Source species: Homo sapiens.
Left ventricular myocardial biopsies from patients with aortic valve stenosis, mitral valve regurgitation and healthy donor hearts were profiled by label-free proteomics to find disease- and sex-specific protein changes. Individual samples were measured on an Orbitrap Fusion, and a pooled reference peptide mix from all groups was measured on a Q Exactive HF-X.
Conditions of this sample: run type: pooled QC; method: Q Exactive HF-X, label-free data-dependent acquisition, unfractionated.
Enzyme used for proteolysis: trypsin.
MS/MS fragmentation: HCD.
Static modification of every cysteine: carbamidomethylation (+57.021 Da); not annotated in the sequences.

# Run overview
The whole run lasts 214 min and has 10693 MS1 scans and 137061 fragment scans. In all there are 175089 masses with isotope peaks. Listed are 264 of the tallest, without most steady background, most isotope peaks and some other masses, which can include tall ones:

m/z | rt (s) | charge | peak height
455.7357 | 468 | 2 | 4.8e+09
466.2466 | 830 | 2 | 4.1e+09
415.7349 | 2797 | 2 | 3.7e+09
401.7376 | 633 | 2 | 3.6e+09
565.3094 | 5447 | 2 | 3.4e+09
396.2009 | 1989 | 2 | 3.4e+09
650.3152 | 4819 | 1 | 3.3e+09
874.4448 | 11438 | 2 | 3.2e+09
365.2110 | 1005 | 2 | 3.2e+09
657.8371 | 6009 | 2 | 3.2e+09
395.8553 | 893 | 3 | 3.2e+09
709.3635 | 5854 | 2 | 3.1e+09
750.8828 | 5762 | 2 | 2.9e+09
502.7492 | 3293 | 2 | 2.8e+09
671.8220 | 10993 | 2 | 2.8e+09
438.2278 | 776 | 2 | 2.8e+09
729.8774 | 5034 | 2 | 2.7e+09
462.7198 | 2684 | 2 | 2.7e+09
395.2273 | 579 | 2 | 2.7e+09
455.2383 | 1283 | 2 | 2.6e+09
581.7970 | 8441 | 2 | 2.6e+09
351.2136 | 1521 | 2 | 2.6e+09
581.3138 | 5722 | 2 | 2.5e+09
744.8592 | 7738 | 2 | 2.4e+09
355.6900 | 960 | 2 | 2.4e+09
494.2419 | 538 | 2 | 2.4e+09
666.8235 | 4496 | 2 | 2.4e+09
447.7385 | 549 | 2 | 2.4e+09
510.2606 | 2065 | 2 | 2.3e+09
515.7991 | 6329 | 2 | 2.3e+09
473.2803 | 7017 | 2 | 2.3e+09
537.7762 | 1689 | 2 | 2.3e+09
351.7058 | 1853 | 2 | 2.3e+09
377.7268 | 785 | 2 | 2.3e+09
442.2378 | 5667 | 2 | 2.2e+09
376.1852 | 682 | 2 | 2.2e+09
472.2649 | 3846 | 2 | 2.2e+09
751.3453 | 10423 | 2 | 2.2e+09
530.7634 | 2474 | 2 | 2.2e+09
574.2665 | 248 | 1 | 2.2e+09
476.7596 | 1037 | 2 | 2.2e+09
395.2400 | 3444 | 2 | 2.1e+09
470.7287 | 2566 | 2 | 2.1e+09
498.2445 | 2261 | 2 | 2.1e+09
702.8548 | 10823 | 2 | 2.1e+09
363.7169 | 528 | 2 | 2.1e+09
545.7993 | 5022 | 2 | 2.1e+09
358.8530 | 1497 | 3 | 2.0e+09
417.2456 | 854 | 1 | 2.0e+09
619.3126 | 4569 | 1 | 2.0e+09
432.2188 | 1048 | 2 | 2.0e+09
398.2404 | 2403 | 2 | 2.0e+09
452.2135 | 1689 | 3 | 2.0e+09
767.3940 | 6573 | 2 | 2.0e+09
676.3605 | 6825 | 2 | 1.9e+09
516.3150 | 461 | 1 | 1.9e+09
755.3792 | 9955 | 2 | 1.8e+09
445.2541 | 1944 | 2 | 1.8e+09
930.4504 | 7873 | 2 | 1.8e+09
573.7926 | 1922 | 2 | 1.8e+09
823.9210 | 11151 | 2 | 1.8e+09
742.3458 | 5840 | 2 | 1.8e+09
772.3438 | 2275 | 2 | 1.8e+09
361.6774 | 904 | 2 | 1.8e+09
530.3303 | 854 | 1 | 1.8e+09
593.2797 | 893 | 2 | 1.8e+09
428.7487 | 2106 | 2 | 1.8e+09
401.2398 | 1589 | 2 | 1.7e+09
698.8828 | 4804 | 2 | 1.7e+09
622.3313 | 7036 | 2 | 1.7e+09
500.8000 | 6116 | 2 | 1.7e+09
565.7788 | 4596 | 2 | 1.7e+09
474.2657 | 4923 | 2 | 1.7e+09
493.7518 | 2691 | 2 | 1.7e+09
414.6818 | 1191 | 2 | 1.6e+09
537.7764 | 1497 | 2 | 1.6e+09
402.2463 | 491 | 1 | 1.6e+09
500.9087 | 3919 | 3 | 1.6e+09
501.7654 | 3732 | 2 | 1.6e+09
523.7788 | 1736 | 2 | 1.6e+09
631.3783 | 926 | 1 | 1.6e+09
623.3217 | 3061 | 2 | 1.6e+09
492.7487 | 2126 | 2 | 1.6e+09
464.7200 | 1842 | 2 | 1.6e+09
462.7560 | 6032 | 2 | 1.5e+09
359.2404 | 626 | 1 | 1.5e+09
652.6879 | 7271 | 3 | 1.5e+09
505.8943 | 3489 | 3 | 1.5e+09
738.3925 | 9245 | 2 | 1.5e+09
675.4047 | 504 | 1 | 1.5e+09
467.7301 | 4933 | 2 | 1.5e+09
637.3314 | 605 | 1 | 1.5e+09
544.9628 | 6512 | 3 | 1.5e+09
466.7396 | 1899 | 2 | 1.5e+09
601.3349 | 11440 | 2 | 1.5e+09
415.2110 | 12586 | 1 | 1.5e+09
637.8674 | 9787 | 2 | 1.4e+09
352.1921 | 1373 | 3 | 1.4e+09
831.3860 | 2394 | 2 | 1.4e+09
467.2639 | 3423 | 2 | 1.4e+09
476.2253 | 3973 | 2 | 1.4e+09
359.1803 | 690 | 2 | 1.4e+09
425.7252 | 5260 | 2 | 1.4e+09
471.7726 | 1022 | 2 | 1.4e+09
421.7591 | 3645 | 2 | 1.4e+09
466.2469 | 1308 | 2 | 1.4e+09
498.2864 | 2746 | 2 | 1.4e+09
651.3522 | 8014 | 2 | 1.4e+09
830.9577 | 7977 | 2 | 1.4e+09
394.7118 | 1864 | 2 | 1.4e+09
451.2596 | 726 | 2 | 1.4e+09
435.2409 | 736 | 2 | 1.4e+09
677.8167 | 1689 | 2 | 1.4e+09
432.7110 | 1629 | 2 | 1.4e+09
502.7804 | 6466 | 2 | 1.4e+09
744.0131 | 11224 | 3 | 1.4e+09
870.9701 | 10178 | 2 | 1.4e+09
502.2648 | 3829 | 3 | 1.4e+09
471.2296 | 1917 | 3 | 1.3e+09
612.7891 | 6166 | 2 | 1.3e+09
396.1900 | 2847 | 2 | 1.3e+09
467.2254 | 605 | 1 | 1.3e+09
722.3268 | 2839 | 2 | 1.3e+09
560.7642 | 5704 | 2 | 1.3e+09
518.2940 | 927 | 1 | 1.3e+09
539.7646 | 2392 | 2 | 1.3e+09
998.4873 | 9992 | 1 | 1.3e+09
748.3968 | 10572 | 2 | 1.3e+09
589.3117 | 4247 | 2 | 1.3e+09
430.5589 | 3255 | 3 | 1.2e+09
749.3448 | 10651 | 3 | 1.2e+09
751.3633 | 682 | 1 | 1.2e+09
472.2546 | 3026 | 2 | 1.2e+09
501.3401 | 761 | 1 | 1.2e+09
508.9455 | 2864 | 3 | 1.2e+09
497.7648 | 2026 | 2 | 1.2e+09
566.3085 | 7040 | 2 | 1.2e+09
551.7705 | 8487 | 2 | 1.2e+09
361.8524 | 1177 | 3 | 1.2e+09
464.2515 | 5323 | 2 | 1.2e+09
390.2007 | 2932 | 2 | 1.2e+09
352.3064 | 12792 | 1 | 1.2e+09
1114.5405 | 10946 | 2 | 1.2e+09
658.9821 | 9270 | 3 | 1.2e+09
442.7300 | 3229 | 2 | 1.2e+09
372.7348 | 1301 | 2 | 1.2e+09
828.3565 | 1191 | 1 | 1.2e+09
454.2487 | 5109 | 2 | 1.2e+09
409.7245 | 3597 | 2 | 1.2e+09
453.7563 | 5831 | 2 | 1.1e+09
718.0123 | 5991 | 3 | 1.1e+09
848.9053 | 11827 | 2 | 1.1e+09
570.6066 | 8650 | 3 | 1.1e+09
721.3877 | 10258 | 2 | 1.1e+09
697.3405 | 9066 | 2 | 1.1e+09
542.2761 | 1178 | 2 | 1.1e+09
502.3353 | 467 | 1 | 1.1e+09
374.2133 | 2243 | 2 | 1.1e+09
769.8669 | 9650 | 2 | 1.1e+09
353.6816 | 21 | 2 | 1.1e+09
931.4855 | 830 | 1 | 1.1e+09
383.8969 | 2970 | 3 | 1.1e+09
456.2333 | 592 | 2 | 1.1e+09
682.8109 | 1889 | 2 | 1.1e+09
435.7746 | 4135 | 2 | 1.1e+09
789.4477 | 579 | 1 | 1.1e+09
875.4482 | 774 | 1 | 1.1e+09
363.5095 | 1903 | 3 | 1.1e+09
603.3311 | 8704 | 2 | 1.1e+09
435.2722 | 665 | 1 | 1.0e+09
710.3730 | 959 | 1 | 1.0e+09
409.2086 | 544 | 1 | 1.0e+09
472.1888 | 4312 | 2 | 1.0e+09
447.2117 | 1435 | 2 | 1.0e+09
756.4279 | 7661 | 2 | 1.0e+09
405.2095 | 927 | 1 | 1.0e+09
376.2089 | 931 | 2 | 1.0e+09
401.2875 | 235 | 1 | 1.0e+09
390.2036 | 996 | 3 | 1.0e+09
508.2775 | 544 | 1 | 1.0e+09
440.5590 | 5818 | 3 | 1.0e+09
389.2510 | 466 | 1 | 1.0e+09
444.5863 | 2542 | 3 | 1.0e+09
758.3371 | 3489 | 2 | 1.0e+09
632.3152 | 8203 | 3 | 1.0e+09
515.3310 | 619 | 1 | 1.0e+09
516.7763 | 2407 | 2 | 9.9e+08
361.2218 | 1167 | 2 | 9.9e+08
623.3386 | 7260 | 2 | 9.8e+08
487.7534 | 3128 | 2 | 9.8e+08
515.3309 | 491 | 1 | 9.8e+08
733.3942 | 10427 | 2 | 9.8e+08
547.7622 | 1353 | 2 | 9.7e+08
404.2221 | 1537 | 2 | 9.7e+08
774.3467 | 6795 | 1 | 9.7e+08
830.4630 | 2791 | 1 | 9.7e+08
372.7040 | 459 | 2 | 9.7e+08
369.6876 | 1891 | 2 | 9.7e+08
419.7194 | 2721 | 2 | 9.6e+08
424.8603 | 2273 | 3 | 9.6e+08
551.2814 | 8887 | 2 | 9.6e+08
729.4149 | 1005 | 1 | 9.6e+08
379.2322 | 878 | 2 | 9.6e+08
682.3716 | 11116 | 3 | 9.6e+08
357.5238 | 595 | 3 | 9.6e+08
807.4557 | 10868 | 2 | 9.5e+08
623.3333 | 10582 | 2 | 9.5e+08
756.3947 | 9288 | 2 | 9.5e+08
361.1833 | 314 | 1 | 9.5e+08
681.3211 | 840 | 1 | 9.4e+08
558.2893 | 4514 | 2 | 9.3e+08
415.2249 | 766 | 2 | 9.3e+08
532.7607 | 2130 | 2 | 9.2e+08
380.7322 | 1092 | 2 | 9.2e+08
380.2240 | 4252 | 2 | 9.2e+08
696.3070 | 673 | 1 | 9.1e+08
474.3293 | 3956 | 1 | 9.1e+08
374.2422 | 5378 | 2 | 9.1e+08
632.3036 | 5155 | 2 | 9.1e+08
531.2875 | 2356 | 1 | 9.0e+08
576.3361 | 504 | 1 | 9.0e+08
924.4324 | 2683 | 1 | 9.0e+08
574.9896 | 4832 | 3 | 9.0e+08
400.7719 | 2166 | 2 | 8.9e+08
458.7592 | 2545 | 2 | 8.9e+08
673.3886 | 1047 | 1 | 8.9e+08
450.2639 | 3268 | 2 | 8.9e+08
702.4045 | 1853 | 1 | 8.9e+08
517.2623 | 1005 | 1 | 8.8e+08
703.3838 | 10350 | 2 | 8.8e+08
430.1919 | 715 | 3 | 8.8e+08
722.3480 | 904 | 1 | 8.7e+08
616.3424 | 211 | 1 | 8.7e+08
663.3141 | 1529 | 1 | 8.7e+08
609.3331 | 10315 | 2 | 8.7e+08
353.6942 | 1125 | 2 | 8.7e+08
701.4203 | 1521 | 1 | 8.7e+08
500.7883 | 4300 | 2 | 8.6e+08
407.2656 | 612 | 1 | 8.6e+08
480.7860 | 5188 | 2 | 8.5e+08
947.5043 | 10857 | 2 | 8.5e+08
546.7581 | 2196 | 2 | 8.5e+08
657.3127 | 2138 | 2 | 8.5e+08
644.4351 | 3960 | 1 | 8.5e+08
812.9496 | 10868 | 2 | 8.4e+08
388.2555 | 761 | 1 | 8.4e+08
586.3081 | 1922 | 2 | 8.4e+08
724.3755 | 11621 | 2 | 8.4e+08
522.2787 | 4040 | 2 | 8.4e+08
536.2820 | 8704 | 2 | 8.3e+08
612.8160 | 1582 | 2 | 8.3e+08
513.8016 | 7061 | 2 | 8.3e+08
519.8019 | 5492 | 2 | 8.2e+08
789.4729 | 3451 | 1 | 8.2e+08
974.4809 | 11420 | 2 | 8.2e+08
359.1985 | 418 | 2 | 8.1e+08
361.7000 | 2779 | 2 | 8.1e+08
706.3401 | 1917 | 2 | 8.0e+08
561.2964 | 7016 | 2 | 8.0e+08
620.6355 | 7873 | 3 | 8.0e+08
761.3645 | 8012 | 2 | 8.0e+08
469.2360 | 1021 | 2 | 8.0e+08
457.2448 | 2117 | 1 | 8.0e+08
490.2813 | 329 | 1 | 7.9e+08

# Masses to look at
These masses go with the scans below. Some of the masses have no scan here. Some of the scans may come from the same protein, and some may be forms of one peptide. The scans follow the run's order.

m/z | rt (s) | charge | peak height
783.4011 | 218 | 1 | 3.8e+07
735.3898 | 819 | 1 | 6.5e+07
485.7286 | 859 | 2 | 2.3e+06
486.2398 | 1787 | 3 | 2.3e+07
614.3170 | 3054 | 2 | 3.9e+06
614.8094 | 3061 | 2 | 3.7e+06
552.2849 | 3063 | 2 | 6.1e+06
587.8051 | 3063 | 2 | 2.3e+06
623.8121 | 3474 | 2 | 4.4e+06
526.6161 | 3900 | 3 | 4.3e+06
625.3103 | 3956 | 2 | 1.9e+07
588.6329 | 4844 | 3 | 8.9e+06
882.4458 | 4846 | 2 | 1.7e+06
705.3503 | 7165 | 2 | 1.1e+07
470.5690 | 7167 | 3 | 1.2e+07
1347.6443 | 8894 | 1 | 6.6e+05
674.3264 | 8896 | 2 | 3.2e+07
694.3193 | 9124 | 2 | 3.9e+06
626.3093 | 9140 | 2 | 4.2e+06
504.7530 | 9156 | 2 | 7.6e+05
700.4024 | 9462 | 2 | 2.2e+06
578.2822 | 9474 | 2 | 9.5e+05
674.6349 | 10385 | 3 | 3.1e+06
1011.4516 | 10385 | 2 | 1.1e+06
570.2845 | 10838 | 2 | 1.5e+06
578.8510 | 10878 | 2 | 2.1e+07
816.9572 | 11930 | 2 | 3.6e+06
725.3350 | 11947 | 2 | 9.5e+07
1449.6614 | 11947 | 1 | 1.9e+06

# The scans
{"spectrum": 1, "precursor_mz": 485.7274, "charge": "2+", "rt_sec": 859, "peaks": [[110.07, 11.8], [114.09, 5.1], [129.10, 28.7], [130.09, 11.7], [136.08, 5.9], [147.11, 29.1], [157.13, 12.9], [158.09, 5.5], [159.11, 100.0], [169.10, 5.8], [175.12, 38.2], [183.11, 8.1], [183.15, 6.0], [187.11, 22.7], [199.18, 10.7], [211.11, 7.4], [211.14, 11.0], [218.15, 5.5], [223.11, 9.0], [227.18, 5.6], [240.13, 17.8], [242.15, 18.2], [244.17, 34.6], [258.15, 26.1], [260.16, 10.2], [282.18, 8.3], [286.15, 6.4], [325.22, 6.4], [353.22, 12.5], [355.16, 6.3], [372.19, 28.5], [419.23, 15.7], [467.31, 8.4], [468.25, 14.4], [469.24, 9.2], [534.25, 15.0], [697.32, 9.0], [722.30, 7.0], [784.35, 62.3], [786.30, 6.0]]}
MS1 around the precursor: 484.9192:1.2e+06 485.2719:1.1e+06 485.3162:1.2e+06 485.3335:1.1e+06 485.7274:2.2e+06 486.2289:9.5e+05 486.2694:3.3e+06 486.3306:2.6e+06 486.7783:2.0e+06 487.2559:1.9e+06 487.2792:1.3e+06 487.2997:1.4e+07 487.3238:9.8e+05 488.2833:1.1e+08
Assignment: SVSYDGGSAK
Estimated confidence: 99%
Protein: Carbonic anhydrase 3 (CA3, P07451)
Fragment ions:
  129.10 y1-H2O
  130.09 y1-NH3
  136.08 Imm-Y
  147.11 y1
  159.11 a2
  169.10 b2-H2O
  187.11 b2
  218.15 y2
  419.23 y5
  534.25 y6
  697.32 y7
  784.35 y8

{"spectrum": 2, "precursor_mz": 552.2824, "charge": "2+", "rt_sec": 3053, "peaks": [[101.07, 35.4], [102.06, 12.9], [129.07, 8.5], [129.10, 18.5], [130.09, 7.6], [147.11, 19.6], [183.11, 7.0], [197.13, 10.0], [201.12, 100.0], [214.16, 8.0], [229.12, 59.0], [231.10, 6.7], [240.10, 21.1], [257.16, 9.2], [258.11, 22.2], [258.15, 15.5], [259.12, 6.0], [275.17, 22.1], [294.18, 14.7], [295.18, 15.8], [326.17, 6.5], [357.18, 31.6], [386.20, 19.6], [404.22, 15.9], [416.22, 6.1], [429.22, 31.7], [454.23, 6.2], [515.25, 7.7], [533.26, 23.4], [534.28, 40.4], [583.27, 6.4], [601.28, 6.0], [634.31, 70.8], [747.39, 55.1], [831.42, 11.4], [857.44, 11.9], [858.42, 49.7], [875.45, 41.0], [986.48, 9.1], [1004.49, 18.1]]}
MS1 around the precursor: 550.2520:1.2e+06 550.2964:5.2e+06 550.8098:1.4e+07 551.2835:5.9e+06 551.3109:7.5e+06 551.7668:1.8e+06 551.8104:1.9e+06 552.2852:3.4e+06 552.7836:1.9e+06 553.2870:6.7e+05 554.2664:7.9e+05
Assignment: VEQLTEEQK
Estimated confidence: 99%
Protein: Troponin C, slow skeletal and cardiac muscles (TNNC1, P63316)
Fragment ions:
  101.07 Imm-Q
  102.06 Imm-E
  129.10 y1-H2O
  130.09 y1-NH3
  147.11 y1
  201.12 a2
  229.12 b2
  231.10 internal TE
  240.10 internal EQ-H2O
  257.16 y2-H2O
  258.11 internal EQ
  258.15 y2-NH3
  275.17 y2
  357.18 b3
  386.20 y3-H2O
  404.22 y3
  429.22 y7-H2O++
  515.25 y4-H2O
  533.26 y4
  634.31 y5
  747.39 y6
  857.44 y7-H2O
  858.42 y7-NH3
  875.45 y7
  986.48 y8-H2O
  1004.49 y8

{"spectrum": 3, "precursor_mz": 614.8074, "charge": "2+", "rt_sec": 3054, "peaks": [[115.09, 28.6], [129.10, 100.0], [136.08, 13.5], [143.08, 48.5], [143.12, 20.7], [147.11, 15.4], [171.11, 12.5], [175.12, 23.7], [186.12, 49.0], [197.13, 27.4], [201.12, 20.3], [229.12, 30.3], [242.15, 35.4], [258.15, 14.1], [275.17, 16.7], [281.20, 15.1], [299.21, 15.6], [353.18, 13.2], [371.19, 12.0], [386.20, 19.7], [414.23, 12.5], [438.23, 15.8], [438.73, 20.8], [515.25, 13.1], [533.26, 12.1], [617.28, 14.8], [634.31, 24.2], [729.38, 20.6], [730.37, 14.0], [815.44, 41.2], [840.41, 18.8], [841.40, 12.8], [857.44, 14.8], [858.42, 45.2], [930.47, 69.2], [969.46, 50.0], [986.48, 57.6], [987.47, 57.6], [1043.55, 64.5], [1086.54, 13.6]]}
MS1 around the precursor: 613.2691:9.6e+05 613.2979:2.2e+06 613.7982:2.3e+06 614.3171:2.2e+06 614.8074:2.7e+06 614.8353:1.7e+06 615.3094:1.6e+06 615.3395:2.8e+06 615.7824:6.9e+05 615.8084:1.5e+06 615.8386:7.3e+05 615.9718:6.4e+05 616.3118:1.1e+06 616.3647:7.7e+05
Against scan 2, the neutral mass is about 125.05 Da heavier. The two peak together, so the shorter may have broken off the longer in the ion source. Shared peaks include scan 2's y1, y2, y4 and y5.
Assignment: AAVEQ(-nh3)LTEEQK
Estimated confidence: 55%
Protein: Troponin C, slow skeletal and cardiac muscles (TNNC1, P63316), if the peptide is right
Fragment ions:
  115.09 a2
  129.10 y1-H2O
  143.08 b2
  143.12 internal AV-CO
  147.11 y1
  171.11 internal AV
  201.12 internal VE-CO
  229.12 internal VE
  242.15 b3
  258.15 y2-NH3
  275.17 y2
  353.18 b4-H2O
  371.19 b4
  386.20 y3-H2O
  515.25 y4-H2O
  533.26 y4
  617.28 y5-NH3
  634.31 y5
  729.38 y6-H2O
  730.37 y6-NH3
  840.41 y7-H2O
  841.40 y7-NH3
  858.42 y7
  969.46 y8-H2O
  1086.54 y9

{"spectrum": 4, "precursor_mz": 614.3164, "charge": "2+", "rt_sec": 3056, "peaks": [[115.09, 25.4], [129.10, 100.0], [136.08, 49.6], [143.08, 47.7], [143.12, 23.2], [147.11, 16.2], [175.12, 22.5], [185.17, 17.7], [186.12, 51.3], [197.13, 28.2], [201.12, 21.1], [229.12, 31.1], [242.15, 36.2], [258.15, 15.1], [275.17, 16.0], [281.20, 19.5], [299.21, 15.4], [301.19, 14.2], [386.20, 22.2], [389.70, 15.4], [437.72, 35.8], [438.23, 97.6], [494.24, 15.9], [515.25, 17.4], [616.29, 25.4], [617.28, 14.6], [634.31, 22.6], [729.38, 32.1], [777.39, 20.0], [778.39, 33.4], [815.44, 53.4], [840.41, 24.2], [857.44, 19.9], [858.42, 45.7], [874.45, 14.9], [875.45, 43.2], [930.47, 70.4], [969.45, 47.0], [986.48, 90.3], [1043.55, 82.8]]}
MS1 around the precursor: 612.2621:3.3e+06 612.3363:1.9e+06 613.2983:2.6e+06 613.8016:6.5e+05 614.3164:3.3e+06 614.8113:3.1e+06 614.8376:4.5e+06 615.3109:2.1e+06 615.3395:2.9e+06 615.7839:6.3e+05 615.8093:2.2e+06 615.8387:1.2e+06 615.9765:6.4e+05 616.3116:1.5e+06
Assignment: no reliable match

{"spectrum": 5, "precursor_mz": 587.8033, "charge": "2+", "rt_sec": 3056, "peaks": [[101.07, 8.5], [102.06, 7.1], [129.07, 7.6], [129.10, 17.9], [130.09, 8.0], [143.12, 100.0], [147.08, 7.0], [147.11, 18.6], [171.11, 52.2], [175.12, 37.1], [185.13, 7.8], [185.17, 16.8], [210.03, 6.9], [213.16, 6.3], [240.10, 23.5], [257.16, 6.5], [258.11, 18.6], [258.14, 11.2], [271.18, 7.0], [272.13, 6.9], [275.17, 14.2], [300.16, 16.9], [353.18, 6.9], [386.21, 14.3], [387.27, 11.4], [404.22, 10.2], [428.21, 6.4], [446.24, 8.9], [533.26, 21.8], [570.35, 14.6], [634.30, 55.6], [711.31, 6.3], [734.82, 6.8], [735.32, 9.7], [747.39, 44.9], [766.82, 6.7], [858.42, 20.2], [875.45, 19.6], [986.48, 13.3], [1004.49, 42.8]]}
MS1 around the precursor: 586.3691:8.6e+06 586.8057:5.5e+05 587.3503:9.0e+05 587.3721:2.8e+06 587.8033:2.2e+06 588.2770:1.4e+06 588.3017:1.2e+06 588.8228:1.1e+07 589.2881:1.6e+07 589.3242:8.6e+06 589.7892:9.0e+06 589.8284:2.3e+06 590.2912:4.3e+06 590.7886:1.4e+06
Relative to scan 2, this peptide measures about 71.04 Da heavier. The two peak together, so the shorter may have broken off the longer in the ion source. Recurring here: scan 2's y1, y2, y3, y4, y5, y6, y7 and y8. Shifted by that mass: that scan's b2 to 300.16 (b3 here), b3 to 428.21 (b4 here).
Assignment: AVEQLTEEQK
Estimated confidence: 99%
Protein: Troponin C, slow skeletal and cardiac muscles (TNNC1, P63316)
Fragment ions:
  101.07 Imm-Q
  102.06 Imm-E
  129.10 y1-H2O
  130.09 y1-NH3
  143.12 a2
  147.11 y1
  171.11 b2
  240.10 internal EQ-H2O
  257.16 y2-H2O
  258.11 internal EQ
  258.14 y2-NH3
  275.17 y2
  300.16 b3
  404.22 y3
  428.21 b4
  533.26 y4
  634.30 y5
  747.39 y6
  858.42 y7-NH3
  875.45 y7
  986.48 y8-H2O
  1004.49 y8

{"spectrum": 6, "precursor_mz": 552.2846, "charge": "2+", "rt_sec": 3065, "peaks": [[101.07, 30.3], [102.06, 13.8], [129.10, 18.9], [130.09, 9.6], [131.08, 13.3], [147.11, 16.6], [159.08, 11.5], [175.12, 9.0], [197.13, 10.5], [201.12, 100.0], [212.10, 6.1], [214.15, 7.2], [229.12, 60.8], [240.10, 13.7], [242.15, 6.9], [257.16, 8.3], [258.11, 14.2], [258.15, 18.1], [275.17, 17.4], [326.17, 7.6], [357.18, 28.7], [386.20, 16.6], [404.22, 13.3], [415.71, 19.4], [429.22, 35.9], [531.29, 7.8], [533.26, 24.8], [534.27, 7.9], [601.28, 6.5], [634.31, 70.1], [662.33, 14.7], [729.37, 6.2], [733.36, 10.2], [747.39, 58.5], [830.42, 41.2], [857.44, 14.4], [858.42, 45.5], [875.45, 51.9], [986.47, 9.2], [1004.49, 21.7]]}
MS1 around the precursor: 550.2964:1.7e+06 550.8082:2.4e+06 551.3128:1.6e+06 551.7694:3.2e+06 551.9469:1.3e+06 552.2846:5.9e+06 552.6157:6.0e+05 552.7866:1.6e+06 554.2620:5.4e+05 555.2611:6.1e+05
The same precursor as scan 2 and at about the same time. Shared peaks include scan 2's y1, y2, y3, y4, y5, y6, y7 and y8.
Assignment: VEQLTEEQK
Estimated confidence: 99%
Protein: Troponin C, slow skeletal and cardiac muscles (TNNC1, P63316)
Fragment ions:
  101.07 Imm-Q
  102.06 Imm-E
  129.10 y1-H2O
  130.09 y1-NH3
  147.11 y1
  201.12 a2
  214.15 internal QL-CO
  229.12 b2
  240.10 internal EQ-H2O
  242.15 internal QL
  257.16 y2-H2O
  258.11 internal EQ
  258.15 y2-NH3
  275.17 y2
  357.18 b3
  386.20 y3-H2O
  404.22 y3
  429.22 y7-H2O++
  533.26 y4
  634.31 y5
  747.39 y6
  857.44 y7-H2O
  858.42 y7-NH3
  875.45 y7
  986.47 y8-H2O
  1004.49 y8

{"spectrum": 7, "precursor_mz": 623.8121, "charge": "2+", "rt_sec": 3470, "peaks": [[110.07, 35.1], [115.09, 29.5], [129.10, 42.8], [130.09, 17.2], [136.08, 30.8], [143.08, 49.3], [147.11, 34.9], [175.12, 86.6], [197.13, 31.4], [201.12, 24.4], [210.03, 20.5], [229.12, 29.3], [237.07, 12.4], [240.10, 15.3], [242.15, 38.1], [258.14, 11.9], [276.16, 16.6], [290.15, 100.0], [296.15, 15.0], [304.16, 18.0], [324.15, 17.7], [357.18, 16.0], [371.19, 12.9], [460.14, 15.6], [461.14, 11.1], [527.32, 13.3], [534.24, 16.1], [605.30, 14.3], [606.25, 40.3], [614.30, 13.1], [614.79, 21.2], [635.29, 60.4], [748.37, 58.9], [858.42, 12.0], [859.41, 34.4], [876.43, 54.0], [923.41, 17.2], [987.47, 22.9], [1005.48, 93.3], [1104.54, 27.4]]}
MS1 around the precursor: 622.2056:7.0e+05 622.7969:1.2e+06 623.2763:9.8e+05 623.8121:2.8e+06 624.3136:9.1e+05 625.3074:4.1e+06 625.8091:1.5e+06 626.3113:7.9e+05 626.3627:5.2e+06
Assignment: AAVEQLTEEQ(deam)K
Estimated confidence: 99%
Protein: Troponin C, slow skeletal and cardiac muscles (TNNC1, P63316)
Fragment ions:
  115.09 a2
  129.10 y1-H2O
  130.09 y1-NH3
  143.08 b2
  147.11 y1
  201.12 internal VE-CO
  229.12 internal VE
  242.15 b3
  258.14 y2-H2O
  276.16 y2
  357.18 internal VEQ
  371.19 b4
  534.24 y4
  635.29 y5
  748.37 y6
  858.42 y7-H2O
  859.41 y7-NH3
  876.43 y7
  987.47 y8-H2O
  1005.48 y8
  1104.54 y9

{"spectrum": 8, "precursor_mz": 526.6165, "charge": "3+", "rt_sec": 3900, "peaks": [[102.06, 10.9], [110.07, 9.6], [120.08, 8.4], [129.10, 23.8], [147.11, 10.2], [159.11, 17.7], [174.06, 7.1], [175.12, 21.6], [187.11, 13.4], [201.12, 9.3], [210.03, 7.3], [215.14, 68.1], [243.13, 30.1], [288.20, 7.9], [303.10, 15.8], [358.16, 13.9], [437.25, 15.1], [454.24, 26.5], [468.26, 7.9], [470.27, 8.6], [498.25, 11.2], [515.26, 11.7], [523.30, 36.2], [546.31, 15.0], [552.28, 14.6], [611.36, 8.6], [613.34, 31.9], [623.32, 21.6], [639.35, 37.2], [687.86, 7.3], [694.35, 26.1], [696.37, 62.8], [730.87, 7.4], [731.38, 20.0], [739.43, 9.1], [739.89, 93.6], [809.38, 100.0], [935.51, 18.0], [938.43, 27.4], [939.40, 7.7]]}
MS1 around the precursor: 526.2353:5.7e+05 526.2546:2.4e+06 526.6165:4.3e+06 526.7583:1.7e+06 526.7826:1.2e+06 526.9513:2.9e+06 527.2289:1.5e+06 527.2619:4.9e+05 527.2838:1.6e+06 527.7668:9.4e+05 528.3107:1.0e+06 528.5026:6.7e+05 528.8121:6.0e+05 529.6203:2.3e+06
Assignment: VSNWRPPQPINNR
Estimated confidence: 99%
Protein: Carbonic anhydrase 3 (CA3, P07451)
Fragment ions:
  159.11 a2
  175.12 y1
  187.11 b2
  468.26 y8++
  546.31 y9++
  613.34 y5
  639.35 y10++
  687.86 y11-NH3++
  696.37 y11++
  730.87 y12-H2O++
  731.38 y12-NH3++
  739.89 y12++
  935.51 y8

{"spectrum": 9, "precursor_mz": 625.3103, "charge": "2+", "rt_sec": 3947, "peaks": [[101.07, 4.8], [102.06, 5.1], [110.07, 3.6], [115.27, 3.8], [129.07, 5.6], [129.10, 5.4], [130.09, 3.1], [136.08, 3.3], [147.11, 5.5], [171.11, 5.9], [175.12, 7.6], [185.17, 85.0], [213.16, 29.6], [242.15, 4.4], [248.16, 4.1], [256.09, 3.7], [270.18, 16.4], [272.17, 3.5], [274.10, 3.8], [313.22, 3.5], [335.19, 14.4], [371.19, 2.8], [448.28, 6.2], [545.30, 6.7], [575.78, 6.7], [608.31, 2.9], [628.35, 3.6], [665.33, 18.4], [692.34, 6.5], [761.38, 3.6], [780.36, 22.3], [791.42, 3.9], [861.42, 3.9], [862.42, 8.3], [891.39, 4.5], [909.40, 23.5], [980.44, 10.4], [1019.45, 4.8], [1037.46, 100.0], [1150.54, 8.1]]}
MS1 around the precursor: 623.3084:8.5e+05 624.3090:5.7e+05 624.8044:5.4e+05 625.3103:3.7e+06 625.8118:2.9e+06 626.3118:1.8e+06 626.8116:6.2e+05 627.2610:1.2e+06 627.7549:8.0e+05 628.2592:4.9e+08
Assignment: VLGAEDGCISTK
Estimated confidence: 99%
Protein: Troponin C, slow skeletal and cardiac muscles (TNNC1, P63316)
Fragment ions:
  101.07 internal GA-CO
  102.06 Imm-E
  129.07 internal GA
  129.10 y1-H2O
  130.09 y1-NH3
  147.11 y1
  171.11 internal LG
  185.17 a2
  213.16 b2
  242.15 internal LGA
  248.16 y2
  270.18 b3
  335.19 y3
  371.19 internal LGAE
  448.28 y4
  575.78 y11++
  608.31 y5
  665.33 y6
  780.36 y7
  891.39 y8-H2O
  909.40 y8
  980.44 y9
  1019.45 y10-H2O
  1037.46 y10
  1150.54 y11

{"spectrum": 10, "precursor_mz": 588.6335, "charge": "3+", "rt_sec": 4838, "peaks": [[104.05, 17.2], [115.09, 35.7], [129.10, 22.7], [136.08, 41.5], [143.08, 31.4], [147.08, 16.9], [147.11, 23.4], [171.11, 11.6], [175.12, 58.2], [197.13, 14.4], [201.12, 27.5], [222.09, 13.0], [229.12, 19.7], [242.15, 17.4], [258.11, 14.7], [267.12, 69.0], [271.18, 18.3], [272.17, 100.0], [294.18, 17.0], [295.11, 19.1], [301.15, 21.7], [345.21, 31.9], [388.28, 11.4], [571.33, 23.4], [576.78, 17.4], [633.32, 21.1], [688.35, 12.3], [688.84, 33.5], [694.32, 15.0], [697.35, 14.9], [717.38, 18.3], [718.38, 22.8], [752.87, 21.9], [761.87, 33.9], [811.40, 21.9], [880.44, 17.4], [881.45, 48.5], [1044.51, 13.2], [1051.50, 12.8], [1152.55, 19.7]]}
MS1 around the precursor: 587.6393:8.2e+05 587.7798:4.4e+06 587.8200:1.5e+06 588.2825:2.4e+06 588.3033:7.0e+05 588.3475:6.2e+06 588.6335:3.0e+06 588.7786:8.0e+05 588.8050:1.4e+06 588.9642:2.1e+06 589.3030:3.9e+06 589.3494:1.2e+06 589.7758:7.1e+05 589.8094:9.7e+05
Compared with scan 7, the neutral mass is about 517.27 Da heavier. Recurring here: scan 7's b2, b3 and y1. Shifted by that mass: that scan's y4 to 1051.50 (y8 here), y5 to 1152.55 (y9 here).
Assignment: AAVEQLTEEQKNEFK
Estimated confidence: 99%
Protein: Troponin C, slow skeletal and cardiac muscles (TNNC1, P63316)
Fragment ions:
  115.09 a2
  129.10 y1-H2O
  143.08 b2
  147.11 y1
  242.15 b3
  294.18 y2
  576.78 y9++
  633.32 y10++
  688.35 y11-H2O++
  688.84 y11-NH3++
  697.35 y11++
  752.87 y12-H2O++
  761.87 y12++
  811.40 y13++
  1051.50 y8
  1152.55 y9

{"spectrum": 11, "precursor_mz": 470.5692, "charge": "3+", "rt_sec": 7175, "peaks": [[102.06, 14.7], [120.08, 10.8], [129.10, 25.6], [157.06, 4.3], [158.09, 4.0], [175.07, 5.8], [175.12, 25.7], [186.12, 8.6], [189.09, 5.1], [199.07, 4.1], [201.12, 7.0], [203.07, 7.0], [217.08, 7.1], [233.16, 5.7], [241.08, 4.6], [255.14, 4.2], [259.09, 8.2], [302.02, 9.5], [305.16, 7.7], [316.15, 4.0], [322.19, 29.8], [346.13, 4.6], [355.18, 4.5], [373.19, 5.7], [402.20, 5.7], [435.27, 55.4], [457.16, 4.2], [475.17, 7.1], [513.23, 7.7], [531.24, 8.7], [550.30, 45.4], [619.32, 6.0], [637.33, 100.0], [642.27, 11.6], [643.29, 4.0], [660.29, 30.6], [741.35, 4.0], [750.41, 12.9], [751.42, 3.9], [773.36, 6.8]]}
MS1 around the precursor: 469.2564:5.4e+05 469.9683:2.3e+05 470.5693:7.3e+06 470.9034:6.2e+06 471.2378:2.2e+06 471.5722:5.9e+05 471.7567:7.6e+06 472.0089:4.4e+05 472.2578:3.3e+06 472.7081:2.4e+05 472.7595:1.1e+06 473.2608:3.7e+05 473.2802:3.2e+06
Assignment: GKSEEELSDLFR
Estimated confidence: 99%
Protein: Troponin C, slow skeletal and cardiac muscles (TNNC1, P63316)
Fragment ions:
  102.06 Imm-E
  120.08 Imm-F
  158.09 y1-NH3
  175.07 internal SD-CO
  175.12 y1
  186.12 b2
  189.09 internal SE-CO
  199.07 internal SE-H2O
  201.12 internal LS
  203.07 internal SD
  217.08 internal SE
  241.08 internal EE-H2O
  255.14 b3-H2O
  259.09 internal EE
  305.16 y2-NH3
  316.15 internal LSD
  322.19 y2
  346.13 internal SEE
  402.20 b4
  435.27 y3
  475.17 internal SEEE
  513.23 b5-H2O
  531.24 b5
  550.30 y4
  619.32 y5-H2O
  637.33 y5
  642.27 b6-H2O
  660.29 b6
  750.41 y6
  773.36 b7

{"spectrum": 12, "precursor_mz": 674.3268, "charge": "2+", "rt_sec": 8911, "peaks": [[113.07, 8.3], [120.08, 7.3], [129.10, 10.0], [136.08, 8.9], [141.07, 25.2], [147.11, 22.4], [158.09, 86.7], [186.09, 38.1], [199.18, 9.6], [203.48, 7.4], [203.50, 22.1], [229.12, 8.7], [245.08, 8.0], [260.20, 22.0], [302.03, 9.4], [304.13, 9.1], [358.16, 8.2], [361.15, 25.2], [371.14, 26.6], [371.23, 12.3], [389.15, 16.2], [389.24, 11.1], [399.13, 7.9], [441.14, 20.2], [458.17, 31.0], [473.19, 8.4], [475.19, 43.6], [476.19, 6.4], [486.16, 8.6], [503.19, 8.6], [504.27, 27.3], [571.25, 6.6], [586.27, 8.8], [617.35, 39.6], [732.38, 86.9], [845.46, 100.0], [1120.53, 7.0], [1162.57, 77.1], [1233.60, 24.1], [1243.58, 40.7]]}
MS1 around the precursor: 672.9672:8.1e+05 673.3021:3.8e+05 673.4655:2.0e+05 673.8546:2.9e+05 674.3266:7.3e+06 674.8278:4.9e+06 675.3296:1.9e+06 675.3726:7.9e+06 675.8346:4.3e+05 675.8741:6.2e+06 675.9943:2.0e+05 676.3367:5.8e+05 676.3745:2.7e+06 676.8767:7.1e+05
Assignment: NAD(-h2o)GYIDLDELK
Estimated confidence: 85%
Protein: Troponin C, slow skeletal and cardiac muscles (TNNC1, P63316)
Fragment ions:
  129.10 y1-H2O
  136.08 Imm-Y
  147.11 y1
  158.09 a2
  186.09 b2
  229.12 internal ID
  245.08 internal DE
  260.20 y2
  358.16 internal LDE
  371.23 y3-H2O
  389.15 internal AD(-h2o)GY
  389.24 y3
  473.19 internal DLDE
  475.19 a5
  486.16 b5-NH3
  503.19 b5
  504.27 y4
  617.35 y5
  732.38 y6
  845.46 y7
  1162.57 y10
  1233.60 y11

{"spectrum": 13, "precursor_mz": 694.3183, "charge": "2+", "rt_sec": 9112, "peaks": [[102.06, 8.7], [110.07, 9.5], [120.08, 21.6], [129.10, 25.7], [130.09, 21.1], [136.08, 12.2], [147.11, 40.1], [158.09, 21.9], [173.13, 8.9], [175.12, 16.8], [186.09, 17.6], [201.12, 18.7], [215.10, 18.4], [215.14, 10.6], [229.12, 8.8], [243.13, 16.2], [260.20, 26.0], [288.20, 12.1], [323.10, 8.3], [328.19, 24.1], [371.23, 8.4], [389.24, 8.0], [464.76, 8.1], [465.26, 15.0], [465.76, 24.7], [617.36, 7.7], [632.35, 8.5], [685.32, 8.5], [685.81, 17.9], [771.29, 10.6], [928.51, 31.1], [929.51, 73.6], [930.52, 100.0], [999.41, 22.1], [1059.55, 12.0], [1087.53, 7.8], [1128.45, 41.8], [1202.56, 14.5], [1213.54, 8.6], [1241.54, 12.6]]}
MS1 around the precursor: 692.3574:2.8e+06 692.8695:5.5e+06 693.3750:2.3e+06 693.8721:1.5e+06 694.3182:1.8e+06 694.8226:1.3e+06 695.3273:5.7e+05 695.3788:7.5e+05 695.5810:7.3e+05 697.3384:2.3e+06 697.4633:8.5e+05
Against scan 12, this peptide measures about 39.98 Da heavier. The peaks in common include that scan's b2, y1, y2, y3 and y5. Moved by the same mass: that scan's y10 to 1202.56.
Assignment: NADGYIDLDELK and a sodium ion in place of a proton (+21.982 Da), position not fixed by the fragments
Estimated confidence: 90%
Protein: Troponin C, slow skeletal and cardiac muscles (TNNC1, P63316)
Fragment ions:
  102.06 Imm-E
  129.10 y1-H2O
  130.09 y1-NH3
  136.08 Imm-Y
  147.11 y1
  158.09 a2
  186.09 b2
  260.20 y2
  371.23 y3-H2O
  389.24 y3
  617.36 y5
  685.32 parent-H2O++
  685.81 parent-NH3++
  771.29 b7
  999.41 b9
  1087.53 y9
  1128.45 b10
  1202.56 y10
  1213.54 a11
  1241.54 b11

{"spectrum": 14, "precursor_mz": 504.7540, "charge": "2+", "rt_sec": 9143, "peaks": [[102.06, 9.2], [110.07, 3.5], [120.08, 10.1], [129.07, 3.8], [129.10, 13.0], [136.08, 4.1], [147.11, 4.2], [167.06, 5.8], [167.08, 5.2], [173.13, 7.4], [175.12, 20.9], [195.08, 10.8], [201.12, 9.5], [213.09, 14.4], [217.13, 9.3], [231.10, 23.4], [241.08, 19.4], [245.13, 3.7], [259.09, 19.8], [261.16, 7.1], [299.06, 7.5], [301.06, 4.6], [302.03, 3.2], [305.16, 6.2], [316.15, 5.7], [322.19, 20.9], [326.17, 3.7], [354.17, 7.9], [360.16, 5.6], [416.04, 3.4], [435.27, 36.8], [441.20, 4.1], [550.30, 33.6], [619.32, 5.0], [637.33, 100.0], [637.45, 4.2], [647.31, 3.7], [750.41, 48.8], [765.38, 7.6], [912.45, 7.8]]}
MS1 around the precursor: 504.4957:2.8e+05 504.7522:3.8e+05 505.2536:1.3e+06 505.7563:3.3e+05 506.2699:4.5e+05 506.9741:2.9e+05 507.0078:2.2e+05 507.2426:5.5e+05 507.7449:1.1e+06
Against scan 11, this peptide measures about 401.19 Da lighter. Shared peaks include that scan's y1, y2, y3, y4, y5 and y6. Moved by the same mass: that scan's b6 to 259.09 (b2 here).
Assignment: EELSDLFR
Estimated confidence: 99%
Protein: Troponin C, slow skeletal and cardiac muscles (TNNC1, P63316)
Fragment ions:
  102.06 a1
  120.08 Imm-F
  173.13 internal LS-CO
  175.12 y1
  201.12 internal LS
  231.10 a2
  241.08 b2-H2O
  259.09 b2
  305.16 y2-NH3
  316.15 internal LSD
  322.19 y2
  354.17 b3-H2O
  435.27 y3
  441.20 b4-H2O
  550.30 y4
  619.32 y5-H2O
  637.33 y5
  750.41 y6

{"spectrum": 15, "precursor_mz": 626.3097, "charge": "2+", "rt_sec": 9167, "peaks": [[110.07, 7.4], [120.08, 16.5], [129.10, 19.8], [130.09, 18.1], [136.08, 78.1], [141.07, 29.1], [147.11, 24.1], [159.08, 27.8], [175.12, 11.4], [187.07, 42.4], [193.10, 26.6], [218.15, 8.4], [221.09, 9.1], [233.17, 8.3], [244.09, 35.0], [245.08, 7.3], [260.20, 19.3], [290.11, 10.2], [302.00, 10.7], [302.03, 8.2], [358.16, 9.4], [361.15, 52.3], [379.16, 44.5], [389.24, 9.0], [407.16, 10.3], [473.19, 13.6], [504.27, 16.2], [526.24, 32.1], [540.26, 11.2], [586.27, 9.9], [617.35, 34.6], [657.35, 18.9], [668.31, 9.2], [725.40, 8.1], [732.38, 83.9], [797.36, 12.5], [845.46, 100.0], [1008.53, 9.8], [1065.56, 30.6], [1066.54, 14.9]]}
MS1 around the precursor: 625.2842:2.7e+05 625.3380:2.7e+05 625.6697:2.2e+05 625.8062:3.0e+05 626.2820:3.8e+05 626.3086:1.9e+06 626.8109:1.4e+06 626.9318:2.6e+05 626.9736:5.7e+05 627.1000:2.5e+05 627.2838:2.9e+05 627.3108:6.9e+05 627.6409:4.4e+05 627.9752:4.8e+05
Compared with scan 12, this peptide measures about 96.03 Da lighter. Shared peaks include that scan's y1, y2, y3, y4, y5, y6 and y7. Moved by the same mass: that scan's b5 to 407.16 (b4 here).
Assignment: ADGYIDLDELK
Estimated confidence: 99%
Protein: Troponin C, slow skeletal and cardiac muscles (TNNC1, P63316)
Fragment ions:
  129.10 y1-H2O
  130.09 y1-NH3
  136.08 Imm-Y
  147.11 y1
  159.08 a2
  187.07 b2
  193.10 internal GY-CO
  221.09 internal GY
  244.09 b3
  245.08 internal DE
  260.20 y2
  358.16 internal LDE
  379.16 a4
  389.24 y3
  407.16 b4
  473.19 internal DLDE
  504.27 y4
  617.35 y5
  732.38 y6
  845.46 y7
  1008.53 y8
  1065.56 y9

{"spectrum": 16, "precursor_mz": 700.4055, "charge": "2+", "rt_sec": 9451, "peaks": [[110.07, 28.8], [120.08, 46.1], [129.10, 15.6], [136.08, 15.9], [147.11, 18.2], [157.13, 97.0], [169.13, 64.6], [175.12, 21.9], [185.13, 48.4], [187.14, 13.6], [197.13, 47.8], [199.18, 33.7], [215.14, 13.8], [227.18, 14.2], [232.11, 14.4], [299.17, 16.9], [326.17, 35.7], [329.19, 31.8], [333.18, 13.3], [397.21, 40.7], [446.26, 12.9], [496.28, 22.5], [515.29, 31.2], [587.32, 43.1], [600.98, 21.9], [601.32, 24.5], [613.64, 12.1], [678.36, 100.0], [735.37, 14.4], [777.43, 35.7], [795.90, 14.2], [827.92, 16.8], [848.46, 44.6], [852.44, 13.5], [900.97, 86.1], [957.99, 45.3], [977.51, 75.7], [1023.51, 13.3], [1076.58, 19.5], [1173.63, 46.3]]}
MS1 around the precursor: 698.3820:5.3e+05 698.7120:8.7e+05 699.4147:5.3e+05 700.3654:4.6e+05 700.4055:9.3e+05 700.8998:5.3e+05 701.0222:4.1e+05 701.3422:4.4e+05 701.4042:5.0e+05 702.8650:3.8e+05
Assignment: LLPVEAVYSVPGR
Estimated confidence: 99%
Protein: Elongation factor Tu, mitochondrial (TUFM, P49411)
Fragment ions:
  136.08 Imm-Y
  175.12 y1
  199.18 a2
  227.18 b2
  326.17 internal PVE
  329.19 y3
  397.21 internal PVEA
  496.28 internal PVEAV
  515.29 y5
  587.32 y11++
  678.36 y6
  777.43 y7
  848.46 y8
  977.51 y9
  1076.58 y10
  1173.63 y11

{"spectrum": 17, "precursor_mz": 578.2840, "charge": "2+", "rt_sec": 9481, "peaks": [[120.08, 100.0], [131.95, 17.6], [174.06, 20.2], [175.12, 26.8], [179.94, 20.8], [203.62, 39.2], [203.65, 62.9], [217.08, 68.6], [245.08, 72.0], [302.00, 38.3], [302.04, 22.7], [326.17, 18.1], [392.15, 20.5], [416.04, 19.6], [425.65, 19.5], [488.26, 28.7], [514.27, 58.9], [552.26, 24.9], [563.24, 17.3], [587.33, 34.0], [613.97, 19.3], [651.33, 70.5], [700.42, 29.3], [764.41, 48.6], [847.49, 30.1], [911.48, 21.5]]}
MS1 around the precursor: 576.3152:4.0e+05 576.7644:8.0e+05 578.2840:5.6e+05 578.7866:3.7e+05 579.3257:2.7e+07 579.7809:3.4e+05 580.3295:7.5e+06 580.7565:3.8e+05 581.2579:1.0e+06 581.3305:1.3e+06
Assignment: DEFLVM(ox)MVR
Estimated confidence: 50%
Not ruled out: DEFLVMM(ox)VR (confidence 45%)
Protein: Troponin C, slow skeletal and cardiac muscles (TNNC1, P63316)
Fragment ions, taking the likeliest candidate:
  120.08 Imm-F
  175.12 y1
  217.08 a2
  245.08 b2
  392.15 b3
  552.26 y4
  587.33 y5-CH4SO
  651.33 y5
  700.42 y6-CH4SO
  764.41 y6
  847.49 y7-CH4SO
  911.48 y7

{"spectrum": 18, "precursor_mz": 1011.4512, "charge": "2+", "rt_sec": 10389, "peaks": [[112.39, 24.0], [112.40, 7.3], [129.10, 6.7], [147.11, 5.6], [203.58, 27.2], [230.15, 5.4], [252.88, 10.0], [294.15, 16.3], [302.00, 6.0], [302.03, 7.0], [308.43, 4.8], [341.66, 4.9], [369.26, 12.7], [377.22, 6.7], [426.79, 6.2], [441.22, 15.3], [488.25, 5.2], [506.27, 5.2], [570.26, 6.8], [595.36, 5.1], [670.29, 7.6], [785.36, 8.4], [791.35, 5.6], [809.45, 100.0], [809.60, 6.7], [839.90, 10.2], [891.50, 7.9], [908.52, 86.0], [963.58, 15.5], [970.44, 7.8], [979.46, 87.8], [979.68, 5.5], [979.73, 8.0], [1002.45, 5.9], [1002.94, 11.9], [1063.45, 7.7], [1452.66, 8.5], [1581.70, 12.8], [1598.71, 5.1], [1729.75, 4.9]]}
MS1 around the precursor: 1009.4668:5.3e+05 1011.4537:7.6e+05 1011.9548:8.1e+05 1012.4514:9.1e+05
Assignment: NNDGRIDYDEFLEFM(ox)K
Estimated confidence: 99%
Protein: Troponin C, slow skeletal and cardiac muscles (TNNC1, P63316)
Fragment ions:
  129.10 y1-H2O
  147.11 y1
  230.15 y2-CH4SO
  294.15 y2
  377.22 y3-CH4SO
  441.22 y3
  506.27 y4-CH4SO
  570.26 y4
  670.29 b11++
  785.36 b7
  791.35 b13++
  839.90 y13++
  979.46 parent-CH4SO++
  1002.45 parent-H2O++
  1002.94 parent-NH3++
  1063.45 b9
  1452.66 b12
  1581.70 b13

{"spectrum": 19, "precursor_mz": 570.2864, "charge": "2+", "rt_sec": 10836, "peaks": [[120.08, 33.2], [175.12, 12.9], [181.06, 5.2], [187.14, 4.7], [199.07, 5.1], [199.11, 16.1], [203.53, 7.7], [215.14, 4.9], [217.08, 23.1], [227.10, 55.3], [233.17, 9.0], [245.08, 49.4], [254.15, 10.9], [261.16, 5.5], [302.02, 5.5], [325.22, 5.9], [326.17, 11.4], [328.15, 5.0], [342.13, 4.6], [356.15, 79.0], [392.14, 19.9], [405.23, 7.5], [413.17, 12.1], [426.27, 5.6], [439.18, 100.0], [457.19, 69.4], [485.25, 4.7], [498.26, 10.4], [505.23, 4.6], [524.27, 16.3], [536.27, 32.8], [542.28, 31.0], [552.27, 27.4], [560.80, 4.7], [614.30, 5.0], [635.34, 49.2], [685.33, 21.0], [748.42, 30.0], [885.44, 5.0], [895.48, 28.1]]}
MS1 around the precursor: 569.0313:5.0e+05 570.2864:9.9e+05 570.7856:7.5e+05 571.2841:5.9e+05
Assignment: DEFLVMMVR
Estimated confidence: 99%
Protein: Troponin C, slow skeletal and cardiac muscles (TNNC1, P63316)
Fragment ions:
  120.08 Imm-F
  175.12 y1
  217.08 a2
  245.08 b2
  392.14 b3
  405.23 y3
  505.23 b4
  536.27 y4
  635.34 y5
  748.42 y6
  895.48 y7

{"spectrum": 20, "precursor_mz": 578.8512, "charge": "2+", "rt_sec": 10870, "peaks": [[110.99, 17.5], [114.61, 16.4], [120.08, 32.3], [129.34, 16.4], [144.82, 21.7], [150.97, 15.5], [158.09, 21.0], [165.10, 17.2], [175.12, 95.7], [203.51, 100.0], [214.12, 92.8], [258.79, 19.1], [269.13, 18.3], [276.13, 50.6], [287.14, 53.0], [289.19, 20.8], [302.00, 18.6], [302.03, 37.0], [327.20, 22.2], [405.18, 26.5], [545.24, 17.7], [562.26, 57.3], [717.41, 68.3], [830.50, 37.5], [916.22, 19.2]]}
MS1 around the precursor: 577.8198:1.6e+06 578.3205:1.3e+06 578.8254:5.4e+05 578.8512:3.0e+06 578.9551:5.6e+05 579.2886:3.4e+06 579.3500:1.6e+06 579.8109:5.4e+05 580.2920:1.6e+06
Assignment: VNLLSVLEAAK
Estimated confidence: 80%
Protein: Peroxiredoxin-like 2A (PRXL2A, Q9BRX8), if the peptide is right
Fragment ions:
  214.12 b2
  289.19 y3
  327.20 b3
  717.41 y7
  830.50 y8

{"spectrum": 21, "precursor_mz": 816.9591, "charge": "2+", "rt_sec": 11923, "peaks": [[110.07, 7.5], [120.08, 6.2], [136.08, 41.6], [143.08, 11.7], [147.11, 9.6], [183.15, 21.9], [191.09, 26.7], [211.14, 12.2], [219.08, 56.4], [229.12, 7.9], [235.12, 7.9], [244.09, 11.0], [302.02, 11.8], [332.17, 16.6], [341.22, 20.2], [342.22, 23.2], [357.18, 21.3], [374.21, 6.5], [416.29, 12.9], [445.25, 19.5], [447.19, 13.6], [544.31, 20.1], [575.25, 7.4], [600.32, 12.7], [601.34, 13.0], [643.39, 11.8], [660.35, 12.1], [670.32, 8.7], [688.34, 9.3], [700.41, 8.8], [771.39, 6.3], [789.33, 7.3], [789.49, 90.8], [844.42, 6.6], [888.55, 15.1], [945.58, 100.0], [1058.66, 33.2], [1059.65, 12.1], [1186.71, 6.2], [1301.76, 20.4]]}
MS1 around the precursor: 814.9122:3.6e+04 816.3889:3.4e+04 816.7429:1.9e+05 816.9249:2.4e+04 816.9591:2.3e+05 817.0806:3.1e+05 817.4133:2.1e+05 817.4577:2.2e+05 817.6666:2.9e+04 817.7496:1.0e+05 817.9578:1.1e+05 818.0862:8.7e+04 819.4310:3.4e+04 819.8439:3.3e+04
Assignment: SMLDQLGVPLYAVVK
Estimated confidence: 99%
Protein: Peroxiredoxin-like 2A (PRXL2A, Q9BRX8)
Fragment ions:
  136.08 Imm-Y
  147.11 y1
  183.15 internal PL-CO
  191.09 a2
  211.14 internal PL
  219.08 b2
  229.12 internal LD
  244.09 internal DQ
  332.17 b3
  357.18 internal LDQ
  374.21 internal PLY
  416.29 y4
  445.25 internal PLYA
  447.19 b4
  544.31 internal PLYAV
  575.25 b5
  643.39 internal PLYAVV
  670.32 b6-H2O
  688.34 b6
  789.49 y7
  844.42 b8
  888.55 y8
  945.58 y9
  1058.66 y10
  1186.71 y11
  1301.76 y12

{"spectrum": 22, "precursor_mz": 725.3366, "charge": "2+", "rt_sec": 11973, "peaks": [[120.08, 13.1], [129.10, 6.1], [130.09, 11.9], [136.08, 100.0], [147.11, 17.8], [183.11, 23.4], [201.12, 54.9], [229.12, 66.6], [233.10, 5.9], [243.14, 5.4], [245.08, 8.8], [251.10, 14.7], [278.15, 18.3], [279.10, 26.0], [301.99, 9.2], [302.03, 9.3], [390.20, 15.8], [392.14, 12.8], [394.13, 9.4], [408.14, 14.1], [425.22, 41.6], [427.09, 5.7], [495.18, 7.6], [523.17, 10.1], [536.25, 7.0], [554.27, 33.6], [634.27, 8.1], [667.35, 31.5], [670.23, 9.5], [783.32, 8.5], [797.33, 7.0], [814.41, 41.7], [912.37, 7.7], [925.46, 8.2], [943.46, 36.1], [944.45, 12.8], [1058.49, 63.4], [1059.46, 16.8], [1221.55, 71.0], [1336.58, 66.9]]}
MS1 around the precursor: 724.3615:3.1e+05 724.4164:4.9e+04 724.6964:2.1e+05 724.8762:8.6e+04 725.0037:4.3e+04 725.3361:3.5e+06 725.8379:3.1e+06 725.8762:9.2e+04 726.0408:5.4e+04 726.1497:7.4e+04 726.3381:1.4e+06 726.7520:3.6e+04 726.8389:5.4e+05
Assignment: IDYDEFLEFMK
Estimated confidence: 99%
Protein: Troponin C, slow skeletal and cardiac muscles (TNNC1, P63316)
Fragment ions:
  120.08 Imm-F
  129.10 y1-H2O
  130.09 y1-NH3
  136.08 Imm-Y
  147.11 y1
  201.12 a2
  229.12 b2
  243.14 internal LE
  245.08 internal DE
  251.10 internal DY-CO
  278.15 y2
  279.10 internal DY
  390.20 internal EFL
  392.14 internal DEF
  394.13 internal DYD
  408.14 internal YDE
  425.22 y3
  523.17 internal DYDE
  536.25 y4-H2O
  554.27 y4
  667.35 y5
  783.32 b6
  814.41 y6
  943.46 y7
  1058.49 y8
  1221.55 y9
  1336.58 y10

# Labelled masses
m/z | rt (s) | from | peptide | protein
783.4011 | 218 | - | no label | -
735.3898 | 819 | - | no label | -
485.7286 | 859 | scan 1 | SVSYDGGSAK | CA3
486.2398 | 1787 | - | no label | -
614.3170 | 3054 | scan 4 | no label | -
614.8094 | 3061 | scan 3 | AAVEQ(-nh3)LTEEQK (uncertain) | TNNC1, if the peptide is right
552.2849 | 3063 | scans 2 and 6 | VEQLTEEQK | TNNC1
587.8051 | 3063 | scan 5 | AVEQLTEEQK | TNNC1
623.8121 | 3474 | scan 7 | AAVEQLTEEQ(deam)K | TNNC1
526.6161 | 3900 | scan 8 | VSNWRPPQPINNR | CA3
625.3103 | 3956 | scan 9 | VLGAEDGCISTK | TNNC1
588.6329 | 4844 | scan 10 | AAVEQLTEEQKNEFK | TNNC1
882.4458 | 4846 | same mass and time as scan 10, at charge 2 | AAVEQLTEEQKNEFK | TNNC1
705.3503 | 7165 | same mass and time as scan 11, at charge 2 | GKSEEELSDLFR | TNNC1
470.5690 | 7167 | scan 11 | GKSEEELSDLFR | TNNC1
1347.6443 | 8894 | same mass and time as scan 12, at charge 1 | NAD(-h2o)GYIDLDELK | TNNC1
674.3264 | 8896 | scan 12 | NAD(-h2o)GYIDLDELK | TNNC1
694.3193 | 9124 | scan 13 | NADGYIDLDELK with a sodium ion in place of a proton (+21.982 Da); the site is not settled | TNNC1
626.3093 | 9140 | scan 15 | ADGYIDLDELK | TNNC1
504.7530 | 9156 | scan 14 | EELSDLFR | TNNC1
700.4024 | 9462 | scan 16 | LLPVEAVYSVPGR | TUFM
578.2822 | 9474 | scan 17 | DEFLVM(ox)MVR (site uncertain) | TNNC1
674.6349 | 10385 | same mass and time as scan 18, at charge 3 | NNDGRIDYDEFLEFM(ox)K | TNNC1
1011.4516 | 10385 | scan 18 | NNDGRIDYDEFLEFM(ox)K | TNNC1
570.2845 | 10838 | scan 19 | DEFLVMMVR | TNNC1
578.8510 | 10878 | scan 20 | VNLLSVLEAAK (uncertain) | PRXL2A, if the peptide is right
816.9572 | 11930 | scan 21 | SMLDQLGVPLYAVVK | PRXL2A
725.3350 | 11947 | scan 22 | IDYDEFLEFMK | TNNC1
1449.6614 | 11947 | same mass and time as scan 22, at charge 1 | IDYDEFLEFMK | TNNC1

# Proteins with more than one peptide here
- Scans 1 and 8: 2 peptides of Carbonic anhydrase 3 (CA3, P07451). These scans cover residues 48-57 and 241-253 of its 260 residues.
- Scans 2, 5, 6, 7, 9, 10, 11, 12, 13, 14, 15, 17, 18, 19 and 22: 12 peptides of Troponin C, slow skeletal and cardiac muscles (TNNC1, P63316). These scans cover residues 7-21, 28-39, 75-83, 91-102, 107-118 and 143-158 of its 161 residues. Scan 3 may belong here too.